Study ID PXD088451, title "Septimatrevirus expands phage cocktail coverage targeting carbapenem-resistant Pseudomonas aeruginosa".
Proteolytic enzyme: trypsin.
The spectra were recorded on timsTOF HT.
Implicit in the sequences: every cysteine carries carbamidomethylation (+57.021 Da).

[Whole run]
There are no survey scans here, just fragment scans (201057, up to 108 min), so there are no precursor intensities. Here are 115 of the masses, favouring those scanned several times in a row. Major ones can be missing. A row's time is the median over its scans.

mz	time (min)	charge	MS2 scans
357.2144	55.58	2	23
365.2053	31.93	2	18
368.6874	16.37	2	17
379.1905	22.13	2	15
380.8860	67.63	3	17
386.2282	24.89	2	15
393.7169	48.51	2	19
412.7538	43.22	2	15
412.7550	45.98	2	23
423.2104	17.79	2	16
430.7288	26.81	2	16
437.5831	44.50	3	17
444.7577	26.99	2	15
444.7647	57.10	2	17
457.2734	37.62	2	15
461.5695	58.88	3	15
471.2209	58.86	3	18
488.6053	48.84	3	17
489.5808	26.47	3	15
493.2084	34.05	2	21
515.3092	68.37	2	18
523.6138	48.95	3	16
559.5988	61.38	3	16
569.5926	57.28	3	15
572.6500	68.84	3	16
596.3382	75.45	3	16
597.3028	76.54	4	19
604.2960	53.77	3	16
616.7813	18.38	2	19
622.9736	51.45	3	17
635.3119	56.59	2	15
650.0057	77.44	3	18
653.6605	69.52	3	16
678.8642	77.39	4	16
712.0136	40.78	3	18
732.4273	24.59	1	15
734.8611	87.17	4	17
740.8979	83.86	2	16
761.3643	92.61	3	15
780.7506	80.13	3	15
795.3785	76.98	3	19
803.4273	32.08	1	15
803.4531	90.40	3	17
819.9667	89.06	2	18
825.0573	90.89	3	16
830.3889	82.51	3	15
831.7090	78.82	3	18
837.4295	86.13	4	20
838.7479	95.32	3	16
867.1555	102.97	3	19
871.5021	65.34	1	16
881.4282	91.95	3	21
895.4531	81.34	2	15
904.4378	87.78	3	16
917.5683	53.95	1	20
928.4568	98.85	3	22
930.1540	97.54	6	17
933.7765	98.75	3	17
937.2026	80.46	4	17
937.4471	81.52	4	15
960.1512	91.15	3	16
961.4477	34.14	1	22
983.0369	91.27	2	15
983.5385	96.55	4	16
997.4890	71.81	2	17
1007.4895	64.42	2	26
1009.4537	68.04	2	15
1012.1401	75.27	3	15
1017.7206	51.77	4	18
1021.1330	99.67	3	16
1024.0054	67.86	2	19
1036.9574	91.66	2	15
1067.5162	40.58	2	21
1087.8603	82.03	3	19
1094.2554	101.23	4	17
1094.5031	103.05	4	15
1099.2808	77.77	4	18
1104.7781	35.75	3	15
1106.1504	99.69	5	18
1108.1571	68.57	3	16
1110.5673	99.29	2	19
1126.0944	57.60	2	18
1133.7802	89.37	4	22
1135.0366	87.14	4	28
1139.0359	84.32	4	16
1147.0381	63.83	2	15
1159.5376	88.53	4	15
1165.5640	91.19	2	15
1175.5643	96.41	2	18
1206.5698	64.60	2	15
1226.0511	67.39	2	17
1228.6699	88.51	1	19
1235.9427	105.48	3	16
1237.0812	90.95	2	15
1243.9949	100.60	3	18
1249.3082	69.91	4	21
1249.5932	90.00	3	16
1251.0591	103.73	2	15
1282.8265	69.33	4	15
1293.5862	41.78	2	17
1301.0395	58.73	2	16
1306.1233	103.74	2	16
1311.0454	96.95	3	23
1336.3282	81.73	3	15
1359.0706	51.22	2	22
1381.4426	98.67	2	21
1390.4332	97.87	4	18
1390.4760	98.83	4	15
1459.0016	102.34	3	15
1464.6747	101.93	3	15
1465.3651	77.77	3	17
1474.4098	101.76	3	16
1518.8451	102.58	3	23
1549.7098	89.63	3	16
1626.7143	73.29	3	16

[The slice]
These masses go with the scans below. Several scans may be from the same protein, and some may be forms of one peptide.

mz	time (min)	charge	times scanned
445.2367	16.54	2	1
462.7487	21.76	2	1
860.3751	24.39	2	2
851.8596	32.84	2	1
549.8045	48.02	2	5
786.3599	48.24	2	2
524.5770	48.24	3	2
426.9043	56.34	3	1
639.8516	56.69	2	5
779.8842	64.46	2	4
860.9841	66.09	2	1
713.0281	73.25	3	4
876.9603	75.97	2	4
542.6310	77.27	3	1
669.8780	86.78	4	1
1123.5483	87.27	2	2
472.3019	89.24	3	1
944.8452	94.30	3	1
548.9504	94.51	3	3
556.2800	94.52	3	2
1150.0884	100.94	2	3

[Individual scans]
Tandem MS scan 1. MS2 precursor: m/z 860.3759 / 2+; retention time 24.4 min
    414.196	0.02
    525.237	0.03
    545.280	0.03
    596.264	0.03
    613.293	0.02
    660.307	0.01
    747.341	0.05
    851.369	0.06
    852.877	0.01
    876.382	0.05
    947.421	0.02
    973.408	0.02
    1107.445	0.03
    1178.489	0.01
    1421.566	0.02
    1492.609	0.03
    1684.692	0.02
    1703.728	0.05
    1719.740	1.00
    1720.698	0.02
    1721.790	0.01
Peptide: QVADQACAESDQQNR [0.99]
Peak labels: 545.280 y4, 660.307 y5 +D, 747.341 y6 +S, 876.382 y7 +E, 947.421 y8 +A, 1107.445 y9 +C, 1178.489 y10 +A, 1421.566 y12 +DQ, 1492.609 y13 +A, 414.196 b4, 613.293 b6 +QA, 973.408 b9 +CAE, 525.237 b5-NH3, 596.264 b6-NH3, 851.369 precursor-H2O²⁺, 1719.740 precursor

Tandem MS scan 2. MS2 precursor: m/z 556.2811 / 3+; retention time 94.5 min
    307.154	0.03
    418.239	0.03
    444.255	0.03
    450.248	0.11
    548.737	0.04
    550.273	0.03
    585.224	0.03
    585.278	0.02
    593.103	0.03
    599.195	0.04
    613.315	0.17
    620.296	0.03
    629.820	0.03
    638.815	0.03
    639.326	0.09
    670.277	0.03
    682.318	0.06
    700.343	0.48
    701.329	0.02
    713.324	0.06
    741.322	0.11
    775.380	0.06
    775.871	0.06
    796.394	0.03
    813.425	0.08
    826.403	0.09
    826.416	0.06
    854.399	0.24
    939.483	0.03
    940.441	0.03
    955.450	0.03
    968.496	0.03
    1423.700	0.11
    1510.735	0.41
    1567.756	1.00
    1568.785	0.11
Peptide: VGSFEQALISYFQR + a sodium ion in place of a proton (+21.982 Da) (site open) [0.90]
Peak labels: 450.248 y3 +FQR, 613.315 y4 +Y, 307.154 y4²⁺, 700.343 y5 +S, 813.425 y6 +I, 638.815 y10²⁺, 1423.700 y11 +F, 1510.735 y12 +S, 1567.756 y13 +G, 670.277 b6, 741.322 b7 +A, 854.399 b8 +L, 796.394 y6-NH3, 629.820 y10-H2O²⁺, 775.380 y13-H2O²⁺, 775.871 y13-NH3²⁺, 713.324 a7, 826.403 a8, 550.273 precursor-H2O³⁺

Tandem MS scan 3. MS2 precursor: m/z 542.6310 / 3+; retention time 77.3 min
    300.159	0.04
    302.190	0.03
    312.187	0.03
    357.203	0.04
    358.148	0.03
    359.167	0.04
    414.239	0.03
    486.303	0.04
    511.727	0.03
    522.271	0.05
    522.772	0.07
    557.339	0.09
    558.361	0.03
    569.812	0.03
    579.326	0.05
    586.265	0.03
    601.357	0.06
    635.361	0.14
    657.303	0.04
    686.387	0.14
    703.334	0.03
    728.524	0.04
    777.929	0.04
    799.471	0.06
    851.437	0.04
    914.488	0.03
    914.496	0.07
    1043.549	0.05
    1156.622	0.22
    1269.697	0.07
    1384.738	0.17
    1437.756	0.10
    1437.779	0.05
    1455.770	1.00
Peptide: AVADLLEDLEAGKGPK [0.99]
Peak labels: 486.303 y5, 557.339 y6 +A, 686.387 y7 +E, 799.471 y8 +L, 914.496 y9 +D, 1043.549 y10 +E, 522.271 y10²⁺, 1156.622 y11 +L, 1269.697 y12 +L, 635.361 y12²⁺, 1384.738 y13 +D, 1455.770 y14 +A, 777.929 y15²⁺ +V, 569.812 y11-H2O²⁺, 1437.756 y14-H2O

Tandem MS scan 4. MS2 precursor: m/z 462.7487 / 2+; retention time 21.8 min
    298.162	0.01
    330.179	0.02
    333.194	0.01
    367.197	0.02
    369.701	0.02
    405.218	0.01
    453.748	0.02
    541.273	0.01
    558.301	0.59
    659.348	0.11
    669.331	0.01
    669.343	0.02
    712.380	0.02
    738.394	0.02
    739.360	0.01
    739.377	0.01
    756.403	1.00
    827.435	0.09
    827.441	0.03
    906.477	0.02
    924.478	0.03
Peptide: PAPTPQASR [0.99]
Peak labels: 558.301 y5, 659.348 y6 +T, 330.179 y6²⁺, 756.403 y7 +P, 827.435 y8 +A, 367.197 b4, 541.273 y5-NH3, 738.394 y7-H2O, 739.377 y7-NH3, 369.701 y7-H2O²⁺, 405.218 y8-H2O²⁺, 453.748 precursor-H2O²⁺

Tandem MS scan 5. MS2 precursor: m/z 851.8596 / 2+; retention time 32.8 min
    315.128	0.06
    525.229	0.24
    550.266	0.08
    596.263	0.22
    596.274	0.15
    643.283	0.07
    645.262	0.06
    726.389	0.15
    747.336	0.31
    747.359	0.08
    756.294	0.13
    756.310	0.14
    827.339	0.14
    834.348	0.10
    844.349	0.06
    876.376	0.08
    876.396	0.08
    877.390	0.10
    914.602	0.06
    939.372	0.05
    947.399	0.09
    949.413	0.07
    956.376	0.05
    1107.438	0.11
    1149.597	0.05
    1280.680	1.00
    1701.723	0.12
Against scan 1, this peptide measures about 17.03 Da lighter. Recurring here: that scan's y6, y7 and y9. Shifted by that mass: that scan's b6 to 596.263, b9 to 956.376.
Peptide: [-17.0265]-QVADQACAESDQQNR [0.90]
Peak labels: 747.336 y6, 876.376 y7 +E, 947.399 y8 +A, 1107.438 y9 +C, 525.229 b5, 596.263 b6 +A, 756.294 b7 +C, 827.339 b8 +A, 956.376 b9 +E, 643.283 y5-NH3, 645.262 y11-NH3²⁺, 315.128 internal ADQ

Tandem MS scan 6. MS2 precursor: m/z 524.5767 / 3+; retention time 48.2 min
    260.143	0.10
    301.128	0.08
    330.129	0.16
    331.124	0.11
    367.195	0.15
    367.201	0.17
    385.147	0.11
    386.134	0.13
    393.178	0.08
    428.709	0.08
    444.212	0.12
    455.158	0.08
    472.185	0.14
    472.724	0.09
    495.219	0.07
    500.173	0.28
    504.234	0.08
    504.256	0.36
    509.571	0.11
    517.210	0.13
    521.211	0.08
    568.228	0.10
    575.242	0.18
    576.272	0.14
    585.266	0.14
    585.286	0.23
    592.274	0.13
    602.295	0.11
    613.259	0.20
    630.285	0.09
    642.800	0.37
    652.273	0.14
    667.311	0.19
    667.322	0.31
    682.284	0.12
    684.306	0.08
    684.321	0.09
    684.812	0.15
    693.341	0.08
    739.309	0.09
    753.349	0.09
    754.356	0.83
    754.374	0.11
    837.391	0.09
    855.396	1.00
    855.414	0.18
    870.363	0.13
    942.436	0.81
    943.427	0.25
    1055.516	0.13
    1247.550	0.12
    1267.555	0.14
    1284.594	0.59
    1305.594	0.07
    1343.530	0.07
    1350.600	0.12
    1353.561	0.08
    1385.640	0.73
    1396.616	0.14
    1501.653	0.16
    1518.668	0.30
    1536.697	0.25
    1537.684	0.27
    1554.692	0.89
Peptide: WTDNLSTSYHYGK [0.99]
Peak labels: 367.195 y3 +YGK, 504.256 y4 +H, 667.322 y5 +Y, 754.356 y6 +S, 855.396 y7 +T, 942.436 y8 +S, 1055.516 y9 +L, 585.286 y10²⁺ +N, 1284.594 y11 +D, 642.800 y11²⁺, 1385.640 y12 +T, 517.210 b4, 630.285 b5 +L, 837.391 y7-H2O, 576.272 y10-H2O²⁺, 1267.555 y11-NH3, 684.321 y12-H2O²⁺, 684.812 y12-NH3²⁺, 385.147 b3-H2O, 500.173 b4-NH3, 613.259 b5-NH3, 1350.600 b11-H2O, 260.143 a2, 602.295 a5, 331.124 internal TDN, 444.212 internal TDNL

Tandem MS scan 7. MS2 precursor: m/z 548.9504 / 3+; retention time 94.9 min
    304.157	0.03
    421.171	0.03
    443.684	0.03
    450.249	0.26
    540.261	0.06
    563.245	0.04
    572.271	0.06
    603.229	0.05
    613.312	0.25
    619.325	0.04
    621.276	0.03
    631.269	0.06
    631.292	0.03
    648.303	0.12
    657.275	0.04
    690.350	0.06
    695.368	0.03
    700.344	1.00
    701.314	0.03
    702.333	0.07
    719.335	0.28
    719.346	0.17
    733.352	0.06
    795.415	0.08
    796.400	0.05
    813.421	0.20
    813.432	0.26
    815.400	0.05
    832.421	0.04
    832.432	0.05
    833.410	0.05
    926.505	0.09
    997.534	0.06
Compared with scan 2, this peptide measures about 21.99 Da lighter. Shared peaks include that scan's y3, y4, y5 and y6. Shifted by that mass: scan 2's b7 to 719.335, b8 to 832.421.
Peptide: VGSFEQALISYFQR [0.90]
Peak labels: 450.249 y3 +FQR, 613.312 y4 +Y, 700.344 y5 +S, 813.421 y6 +I, 926.505 y7 +L, 997.534 y8 +A, 648.303 b6, 719.335 b7 +A, 832.421 b8 +L, 795.415 y6-H2O, 796.400 y6-NH3, 619.325 y10-NH3²⁺, 631.269 b6-NH3, 701.314 b7-H2O, 815.400 b8-NH3, 421.171 internal GSFE

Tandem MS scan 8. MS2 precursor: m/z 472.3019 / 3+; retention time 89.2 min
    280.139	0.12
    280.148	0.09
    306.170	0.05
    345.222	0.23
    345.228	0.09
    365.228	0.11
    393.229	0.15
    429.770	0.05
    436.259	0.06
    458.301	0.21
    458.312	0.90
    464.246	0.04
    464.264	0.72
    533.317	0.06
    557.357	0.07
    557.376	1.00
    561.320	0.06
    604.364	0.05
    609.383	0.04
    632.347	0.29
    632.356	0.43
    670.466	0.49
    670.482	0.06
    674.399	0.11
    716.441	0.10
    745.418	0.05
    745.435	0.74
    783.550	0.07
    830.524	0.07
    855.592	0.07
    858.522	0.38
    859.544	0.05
Peptide: AAHLAPALLVLLGR [0.99]
Peak labels: 345.222 y3 +LGR, 458.312 y4 +L, 557.376 y5 +V, 670.466 y6 +L, 783.550 y7 +L, 280.139 b3 +AAH, 393.229 b4 +L, 464.264 b5 +A, 561.320 b6 +P, 632.347 b7 +A, 745.435 b8 +L, 858.522 b9 +L, 429.770 b9²⁺, 365.228 a4, 830.524 a9

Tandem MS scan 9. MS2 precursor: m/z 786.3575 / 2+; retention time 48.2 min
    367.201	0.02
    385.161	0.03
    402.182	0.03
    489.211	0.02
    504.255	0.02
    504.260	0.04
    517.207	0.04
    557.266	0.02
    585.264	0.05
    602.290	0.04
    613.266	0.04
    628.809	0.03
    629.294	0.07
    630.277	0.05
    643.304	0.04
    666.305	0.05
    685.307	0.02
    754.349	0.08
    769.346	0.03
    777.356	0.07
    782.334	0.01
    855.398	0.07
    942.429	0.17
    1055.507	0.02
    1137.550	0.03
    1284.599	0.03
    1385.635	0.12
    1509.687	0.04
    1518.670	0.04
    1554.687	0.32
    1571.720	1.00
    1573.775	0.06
Same neutral mass as scan 6, in a different charge state and at about the same time. Shared peaks include scan 6's y3, y4, y6, y7, y8, y9, y11 and y12.
Peptide: WTDNLSTSYHYGK [0.99]
Peak labels: 367.201 y3 +YGK, 504.255 y4 +H, 754.349 y6 +SY, 855.398 y7 +T, 942.429 y8 +S, 1055.507 y9 +L, 1284.599 y11 +DN, 1385.635 y12 +T, 517.207 b4, 630.277 b5 +L, 613.266 b5-NH3, 489.211 a4, 602.290 a5, 777.356 precursor-H2O²⁺, 1571.720 precursor

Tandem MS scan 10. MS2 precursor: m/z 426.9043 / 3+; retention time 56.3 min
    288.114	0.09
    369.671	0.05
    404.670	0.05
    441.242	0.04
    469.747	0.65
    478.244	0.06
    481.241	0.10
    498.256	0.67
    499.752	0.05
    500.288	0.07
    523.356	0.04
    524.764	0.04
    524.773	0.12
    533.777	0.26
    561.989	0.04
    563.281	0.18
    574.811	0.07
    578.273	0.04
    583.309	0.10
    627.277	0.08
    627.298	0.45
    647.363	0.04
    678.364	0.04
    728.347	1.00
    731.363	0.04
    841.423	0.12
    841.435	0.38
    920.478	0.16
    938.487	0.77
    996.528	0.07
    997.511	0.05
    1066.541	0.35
Peptide: LVAGPLTEHWR [0.99]
Peak labels: 498.256 y3 +HWR, 627.298 y4 +E, 728.347 y5 +T, 841.435 y6 +L, 938.487 y7 +P, 469.747 y7²⁺, 1066.541 y9 +AG, 533.777 y9²⁺, 583.309 y10²⁺ +V, 920.478 y7-H2O, 524.773 y9-H2O²⁺, 481.241 internal LTEH

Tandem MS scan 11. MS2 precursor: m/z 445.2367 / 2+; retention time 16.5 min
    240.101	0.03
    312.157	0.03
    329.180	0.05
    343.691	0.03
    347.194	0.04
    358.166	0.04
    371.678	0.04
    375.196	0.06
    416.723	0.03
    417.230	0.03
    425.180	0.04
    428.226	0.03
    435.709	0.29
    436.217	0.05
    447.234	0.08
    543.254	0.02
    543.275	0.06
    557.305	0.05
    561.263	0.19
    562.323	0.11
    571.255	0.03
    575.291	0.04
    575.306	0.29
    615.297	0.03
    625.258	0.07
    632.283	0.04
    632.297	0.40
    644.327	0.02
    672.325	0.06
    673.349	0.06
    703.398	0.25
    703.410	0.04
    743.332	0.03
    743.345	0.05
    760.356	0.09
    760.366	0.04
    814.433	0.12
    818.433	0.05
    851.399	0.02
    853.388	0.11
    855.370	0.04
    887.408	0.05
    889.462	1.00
Peptide: GEKEVEAK [0.90]
Peak labels: 347.194 y3 +EAK, 575.306 y5 +EV, 703.398 y6 +K, 416.723 y7²⁺ +E, 543.275 b5, 672.325 b6 +E, 743.345 b7 +A, 329.180 y3-H2O, 343.691 y6-NH3²⁺, 814.433 y7-H2O, 644.327 a6, 889.462 precursor
Likely co-fragmented peptide: QQADAEAR/2 at m/z 444.71, with 375.196 y3, 561.263 y5, 632.297 y6, 760.356 y7

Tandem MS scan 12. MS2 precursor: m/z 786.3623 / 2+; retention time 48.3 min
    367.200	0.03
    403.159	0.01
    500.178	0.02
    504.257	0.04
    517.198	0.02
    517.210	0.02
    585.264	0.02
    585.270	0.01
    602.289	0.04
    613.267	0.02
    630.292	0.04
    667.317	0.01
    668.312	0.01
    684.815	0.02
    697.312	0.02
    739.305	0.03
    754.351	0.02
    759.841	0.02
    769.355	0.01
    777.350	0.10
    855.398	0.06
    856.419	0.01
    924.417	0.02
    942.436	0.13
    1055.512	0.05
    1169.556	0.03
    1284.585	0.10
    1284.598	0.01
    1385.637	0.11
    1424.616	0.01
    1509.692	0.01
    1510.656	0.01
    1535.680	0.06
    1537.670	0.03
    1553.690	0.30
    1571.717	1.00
The same neutral mass as scan 6, at another charge and at about the same time. Recurring here: scan 6's y4, y5, y6, y7, y8, y9, y11 and y12.
Peptide: WTDNLSTSYHYGK [0.99]
Peak labels: 367.200 y3 +YGK, 504.257 y4 +H, 667.317 y5 +Y, 754.351 y6 +S, 855.398 y7 +T, 942.436 y8 +S, 1055.512 y9 +L, 1169.556 y10 +N, 1284.585 y11 +D, 1385.637 y12 +T, 403.159 b3 +WTD, 517.210 b4 +N, 630.292 b5 +L, 924.417 y8-H2O, 684.815 y12-NH3²⁺, 500.178 b4-NH3, 613.267 b5-NH3, 602.289 a5, 777.350 precursor-H2O²⁺, 1571.717 precursor

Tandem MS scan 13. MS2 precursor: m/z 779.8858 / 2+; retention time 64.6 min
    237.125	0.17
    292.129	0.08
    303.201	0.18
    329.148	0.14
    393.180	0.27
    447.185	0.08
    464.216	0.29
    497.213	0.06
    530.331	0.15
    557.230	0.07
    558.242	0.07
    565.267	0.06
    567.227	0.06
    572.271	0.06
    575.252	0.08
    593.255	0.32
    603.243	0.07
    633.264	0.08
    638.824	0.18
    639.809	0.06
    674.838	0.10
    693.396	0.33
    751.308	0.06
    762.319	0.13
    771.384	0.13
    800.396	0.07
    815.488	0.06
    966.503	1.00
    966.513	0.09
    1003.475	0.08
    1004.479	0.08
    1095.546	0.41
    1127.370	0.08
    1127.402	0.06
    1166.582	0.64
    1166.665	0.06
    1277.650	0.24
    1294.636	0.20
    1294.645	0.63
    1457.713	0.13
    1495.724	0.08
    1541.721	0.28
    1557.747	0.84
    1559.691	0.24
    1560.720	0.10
Peptide: unknown

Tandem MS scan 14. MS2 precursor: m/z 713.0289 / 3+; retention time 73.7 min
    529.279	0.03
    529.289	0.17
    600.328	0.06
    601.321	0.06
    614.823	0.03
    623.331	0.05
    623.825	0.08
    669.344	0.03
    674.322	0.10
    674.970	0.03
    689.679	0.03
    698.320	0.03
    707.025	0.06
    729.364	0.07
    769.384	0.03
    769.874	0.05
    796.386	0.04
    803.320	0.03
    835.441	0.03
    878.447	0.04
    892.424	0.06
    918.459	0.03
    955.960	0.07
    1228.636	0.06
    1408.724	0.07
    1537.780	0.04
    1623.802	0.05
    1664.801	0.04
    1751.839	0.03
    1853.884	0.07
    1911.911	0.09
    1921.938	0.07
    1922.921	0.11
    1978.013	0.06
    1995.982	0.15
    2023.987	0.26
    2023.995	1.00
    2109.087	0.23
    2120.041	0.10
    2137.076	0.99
Peptide: not identified

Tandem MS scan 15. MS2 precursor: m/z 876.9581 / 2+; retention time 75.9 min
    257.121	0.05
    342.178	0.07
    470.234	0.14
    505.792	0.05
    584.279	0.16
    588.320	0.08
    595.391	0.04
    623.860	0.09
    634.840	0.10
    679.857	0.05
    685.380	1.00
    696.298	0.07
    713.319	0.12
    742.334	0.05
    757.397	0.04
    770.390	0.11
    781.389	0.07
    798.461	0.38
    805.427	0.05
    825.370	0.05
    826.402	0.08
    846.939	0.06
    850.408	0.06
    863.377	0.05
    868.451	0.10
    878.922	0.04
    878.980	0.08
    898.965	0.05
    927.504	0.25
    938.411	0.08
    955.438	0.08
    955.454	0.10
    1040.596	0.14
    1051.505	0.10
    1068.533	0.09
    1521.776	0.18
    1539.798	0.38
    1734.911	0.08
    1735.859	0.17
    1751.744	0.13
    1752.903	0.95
Peptide: NVQQNELELPGWAVR [0.99]
Peak labels: 588.320 y5, 685.380 y6 +P, 798.461 y7 +L, 927.504 y8 +E, 1040.596 y9 +L, 1539.798 y13, 770.390 y13²⁺, 342.178 b3 +NVQ, 470.234 b4 +Q, 584.279 b5 +N, 713.319 b6 +E, 826.402 b7 +L, 955.454 b8 +E, 1068.533 b9 +L, 1521.776 y13-H2O, 696.298 b6-NH3, 938.411 b8-NH3, 1051.505 b9-NH3, 868.451 precursor-NH3²⁺, 1752.903 precursor

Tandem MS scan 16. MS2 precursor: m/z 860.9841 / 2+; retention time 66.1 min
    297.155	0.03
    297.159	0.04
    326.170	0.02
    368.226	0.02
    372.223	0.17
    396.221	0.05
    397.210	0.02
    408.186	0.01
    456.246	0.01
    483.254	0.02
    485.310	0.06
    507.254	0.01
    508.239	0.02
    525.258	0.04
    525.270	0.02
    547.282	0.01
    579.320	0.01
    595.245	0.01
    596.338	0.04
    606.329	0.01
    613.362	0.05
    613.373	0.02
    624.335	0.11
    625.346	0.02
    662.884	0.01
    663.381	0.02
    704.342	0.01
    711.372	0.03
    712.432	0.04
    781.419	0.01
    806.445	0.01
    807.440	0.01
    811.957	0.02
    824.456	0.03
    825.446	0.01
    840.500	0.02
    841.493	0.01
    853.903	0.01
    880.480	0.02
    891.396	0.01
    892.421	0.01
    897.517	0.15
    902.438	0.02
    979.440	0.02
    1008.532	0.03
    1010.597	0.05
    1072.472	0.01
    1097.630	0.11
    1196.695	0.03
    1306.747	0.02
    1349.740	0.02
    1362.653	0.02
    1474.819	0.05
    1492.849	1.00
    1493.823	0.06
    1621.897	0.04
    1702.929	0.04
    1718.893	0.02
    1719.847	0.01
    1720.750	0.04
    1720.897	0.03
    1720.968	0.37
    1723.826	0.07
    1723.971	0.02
Peptide: VEPAQVSLGQVQLPAGK [0.99]
Peak labels: 372.223 y4, 485.310 y5 +L, 613.362 y6 +Q, 712.432 y7 +V, 840.500 y8 +Q, 897.517 y9 +G, 1010.597 y10 +L, 1097.630 y11 +S, 1196.695 y12 +V, 662.884 y13²⁺ +Q, 1492.849 y15 +PA, 1621.897 y16 +E, 326.170 b3 +VEP, 397.210 b4 +A, 525.270 b5 +Q, 624.335 b6 +V, 711.372 b7 +S, 824.456 b8 +L, 1349.740 b13, 596.338 y6-NH3, 880.480 y9-NH3, 1306.747 y13-H2O, 1474.819 y15-H2O, 507.254 b5-H2O, 508.239 b5-NH3, 606.329 b6-H2O, 806.445 b8-H2O, 807.440 b8-NH3, 1720.968 precursor, 297.155 internal PAQ, 396.221 internal PAQV, 483.254 internal PAQVS, 663.381 y13²⁺ M+1

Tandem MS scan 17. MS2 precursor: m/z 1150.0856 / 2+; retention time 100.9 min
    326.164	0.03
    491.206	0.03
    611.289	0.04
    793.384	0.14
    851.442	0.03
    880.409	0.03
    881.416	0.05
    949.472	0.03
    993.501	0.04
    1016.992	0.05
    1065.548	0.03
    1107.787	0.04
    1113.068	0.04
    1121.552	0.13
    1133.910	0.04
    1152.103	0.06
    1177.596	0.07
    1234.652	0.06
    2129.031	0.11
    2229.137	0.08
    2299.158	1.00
Peptide: LGFYEQIDVLGAISPFSDATR [0.90]
Peak labels: 793.384 y7, 880.409 y8 +S, 993.501 y9 +I, 1121.552 y11 +GA, 1234.652 y12 +L, 2129.031 y19, 851.442 b7, 2299.158 precursor

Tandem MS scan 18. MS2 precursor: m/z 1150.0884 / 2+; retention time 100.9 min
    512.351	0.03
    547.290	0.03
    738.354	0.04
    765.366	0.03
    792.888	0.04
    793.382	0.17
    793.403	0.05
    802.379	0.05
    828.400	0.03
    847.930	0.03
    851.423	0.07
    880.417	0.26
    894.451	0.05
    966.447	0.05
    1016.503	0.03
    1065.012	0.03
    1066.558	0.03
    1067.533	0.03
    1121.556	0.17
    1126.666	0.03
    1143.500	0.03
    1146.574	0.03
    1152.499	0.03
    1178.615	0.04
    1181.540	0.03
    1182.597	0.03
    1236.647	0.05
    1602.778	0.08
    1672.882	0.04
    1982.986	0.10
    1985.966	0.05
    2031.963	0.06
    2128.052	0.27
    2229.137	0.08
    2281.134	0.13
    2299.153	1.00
The same precursor as scan 17 and at about the same time. Recurring here: scan 17's b7, y7, y8 and y11.
Peptide: LGFYEQIDVLGAISPFSDATR [0.90]
Peak labels: 793.382 y7, 880.417 y8 +S, 1121.556 y11 +GAI, 1065.012 y19²⁺, 738.354 b6, 851.423 b7 +I, 966.447 b8 +D, 1178.615 b10 +VL, 1672.882 y16-NH3, 2299.153 precursor

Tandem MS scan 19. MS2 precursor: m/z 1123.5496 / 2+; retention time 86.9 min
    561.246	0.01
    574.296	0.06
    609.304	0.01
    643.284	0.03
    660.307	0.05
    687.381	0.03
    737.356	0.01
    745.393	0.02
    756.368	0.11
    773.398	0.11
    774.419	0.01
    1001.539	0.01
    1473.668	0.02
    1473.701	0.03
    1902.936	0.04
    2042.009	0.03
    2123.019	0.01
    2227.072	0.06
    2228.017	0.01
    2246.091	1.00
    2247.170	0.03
Peptide: GFQGGNVLPEDMSNIIGNDLR [0.90]
Peak labels: 574.296 y5, 687.381 y6 +I, 1001.539 y9 +SNI, 1473.701 y13, 737.356 y13²⁺, 2042.009 y19, 561.246 b6, 660.307 b7 +V, 773.398 b8 +L, 643.284 b7-NH3, 756.368 b8-NH3, 2246.091 precursor

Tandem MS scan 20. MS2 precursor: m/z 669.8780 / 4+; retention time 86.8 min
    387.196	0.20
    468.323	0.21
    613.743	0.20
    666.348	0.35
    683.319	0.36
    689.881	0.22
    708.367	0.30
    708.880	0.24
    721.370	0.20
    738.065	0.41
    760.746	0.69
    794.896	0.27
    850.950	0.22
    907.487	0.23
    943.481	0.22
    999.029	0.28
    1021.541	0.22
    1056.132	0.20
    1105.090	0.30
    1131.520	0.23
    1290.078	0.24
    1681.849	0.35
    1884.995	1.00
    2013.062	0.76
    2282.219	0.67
Peptide: ALIVAPVQALIGDAHGLNTLEHQPAK [0.90]
Peak labels: 708.367 y13²⁺, 850.950 y16²⁺ +IGD, 907.487 y17²⁺ +L, 1884.995 y18 +A, 2013.062 y19 +Q, 1105.090 y21²⁺ +PV, 760.746 y22³⁺ +A, 468.323 b5

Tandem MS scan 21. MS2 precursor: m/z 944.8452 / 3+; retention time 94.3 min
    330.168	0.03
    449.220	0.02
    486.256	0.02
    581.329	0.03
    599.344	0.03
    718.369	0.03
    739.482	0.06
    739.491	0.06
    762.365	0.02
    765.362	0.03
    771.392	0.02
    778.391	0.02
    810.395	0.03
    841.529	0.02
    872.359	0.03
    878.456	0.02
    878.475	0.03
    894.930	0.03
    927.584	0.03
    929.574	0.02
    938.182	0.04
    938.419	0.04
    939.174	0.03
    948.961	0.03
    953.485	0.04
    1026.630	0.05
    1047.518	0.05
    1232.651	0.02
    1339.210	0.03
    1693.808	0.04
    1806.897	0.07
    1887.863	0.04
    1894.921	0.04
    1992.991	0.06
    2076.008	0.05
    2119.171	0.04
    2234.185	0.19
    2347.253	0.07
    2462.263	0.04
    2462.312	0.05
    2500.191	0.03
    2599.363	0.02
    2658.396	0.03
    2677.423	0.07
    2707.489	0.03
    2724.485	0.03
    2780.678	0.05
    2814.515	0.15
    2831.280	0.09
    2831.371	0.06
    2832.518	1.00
Peptide: GVTLDLN[+0.9840]GGTLDNHDLGLVSTPGALLLR [0.85] or another sequence or form [0.15]
Peak labels: 739.482 y7, 1026.630 y10 +VST, 2119.171 y21, 2234.185 y22 +N[+0.9840], 2347.253 y23 +L, 2462.312 y24 +D, 486.256 b5, 599.344 b6 +L, 771.392 b8 +N[+0.9840]G, 762.365 b15²⁺, 1693.808 b17 +LG, 1806.897 b18 +L, 953.485 b19²⁺ +V, 1992.991 b20 +S, 1047.518 b21²⁺ +T, 2658.396 b27, 581.329 b6-H2O, 810.395 b9-H2O, 894.930 b18-H2O²⁺, 2076.008 b21-H2O, 939.174 precursor-NH3³⁺, 2832.518 precursor, 330.168 internal TLD

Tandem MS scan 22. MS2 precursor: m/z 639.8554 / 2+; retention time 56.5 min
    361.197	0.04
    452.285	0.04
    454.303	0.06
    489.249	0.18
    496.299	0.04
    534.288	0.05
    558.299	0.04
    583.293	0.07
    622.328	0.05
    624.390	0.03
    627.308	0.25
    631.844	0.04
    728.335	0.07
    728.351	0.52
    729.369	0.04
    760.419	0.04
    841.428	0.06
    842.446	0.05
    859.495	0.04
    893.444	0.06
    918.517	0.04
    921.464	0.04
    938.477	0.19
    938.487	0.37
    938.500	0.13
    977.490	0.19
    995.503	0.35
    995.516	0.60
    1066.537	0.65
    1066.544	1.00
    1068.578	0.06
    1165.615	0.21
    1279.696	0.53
Same neutral mass as scan 10, in a different charge state and at about the same time. Recurring here: that scan's y4, y5, y6, y7 and y9.
Peptide: LVAGPLTEHWR [0.99]
Peak labels: 361.197 y2 +WR, 627.308 y4 +EH, 728.351 y5 +T, 841.428 y6 +L, 938.487 y7 +P, 995.503 y8 +G, 1066.544 y9 +A, 1165.615 y10 +V, 918.517 b9, 921.464 y7-NH3, 977.490 y8-H2O, 489.249 y8-H2O²⁺

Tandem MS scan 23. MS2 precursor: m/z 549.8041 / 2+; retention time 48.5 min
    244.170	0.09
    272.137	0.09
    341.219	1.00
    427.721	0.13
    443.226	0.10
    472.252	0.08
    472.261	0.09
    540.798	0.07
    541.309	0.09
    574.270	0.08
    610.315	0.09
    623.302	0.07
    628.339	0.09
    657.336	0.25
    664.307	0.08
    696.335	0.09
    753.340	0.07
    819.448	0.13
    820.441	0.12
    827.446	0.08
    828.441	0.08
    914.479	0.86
Peptide: AISGINAMPPK [0.99]
Peak labels: 341.219 y3 +PPK, 472.261 y4 +M, 657.336 y6 +NA, 827.446 y8 +GI, 914.479 y9 +S, 610.315 b7-NH3, 540.798 precursor-H2O²⁺

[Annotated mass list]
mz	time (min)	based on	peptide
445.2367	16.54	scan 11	GEKEVEAK
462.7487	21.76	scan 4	PAPTPQASR
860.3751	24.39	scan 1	QVADQACAESDQQNR
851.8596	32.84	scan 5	[-17.0265]-QVADQACAESDQQNR
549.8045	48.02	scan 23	AISGINAMPPK
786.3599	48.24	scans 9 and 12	WTDNLSTSYHYGK
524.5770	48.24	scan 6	WTDNLSTSYHYGK
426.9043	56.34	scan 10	LVAGPLTEHWR
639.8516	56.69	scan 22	LVAGPLTEHWR
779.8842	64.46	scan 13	not assigned
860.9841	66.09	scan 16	VEPAQVSLGQVQLPAGK
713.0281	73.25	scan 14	not assigned
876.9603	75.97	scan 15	NVQQNELELPGWAVR
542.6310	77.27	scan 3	AVADLLEDLEAGKGPK
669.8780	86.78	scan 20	ALIVAPVQALIGDAHGLNTLEHQPAK
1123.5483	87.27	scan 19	GFQGGNVLPEDMSNIIGNDLR
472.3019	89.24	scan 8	AAHLAPALLVLLGR
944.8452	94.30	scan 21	GVTLDLN[+0.9840]GGTLDNHDLGLVSTPGALLLR
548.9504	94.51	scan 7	VGSFEQALISYFQR
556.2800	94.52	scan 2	VGSFEQALISYFQR + a sodium ion in place of a proton (+21.982 Da) (site open)
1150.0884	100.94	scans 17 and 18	LGFYEQIDVLGAISPFSDATR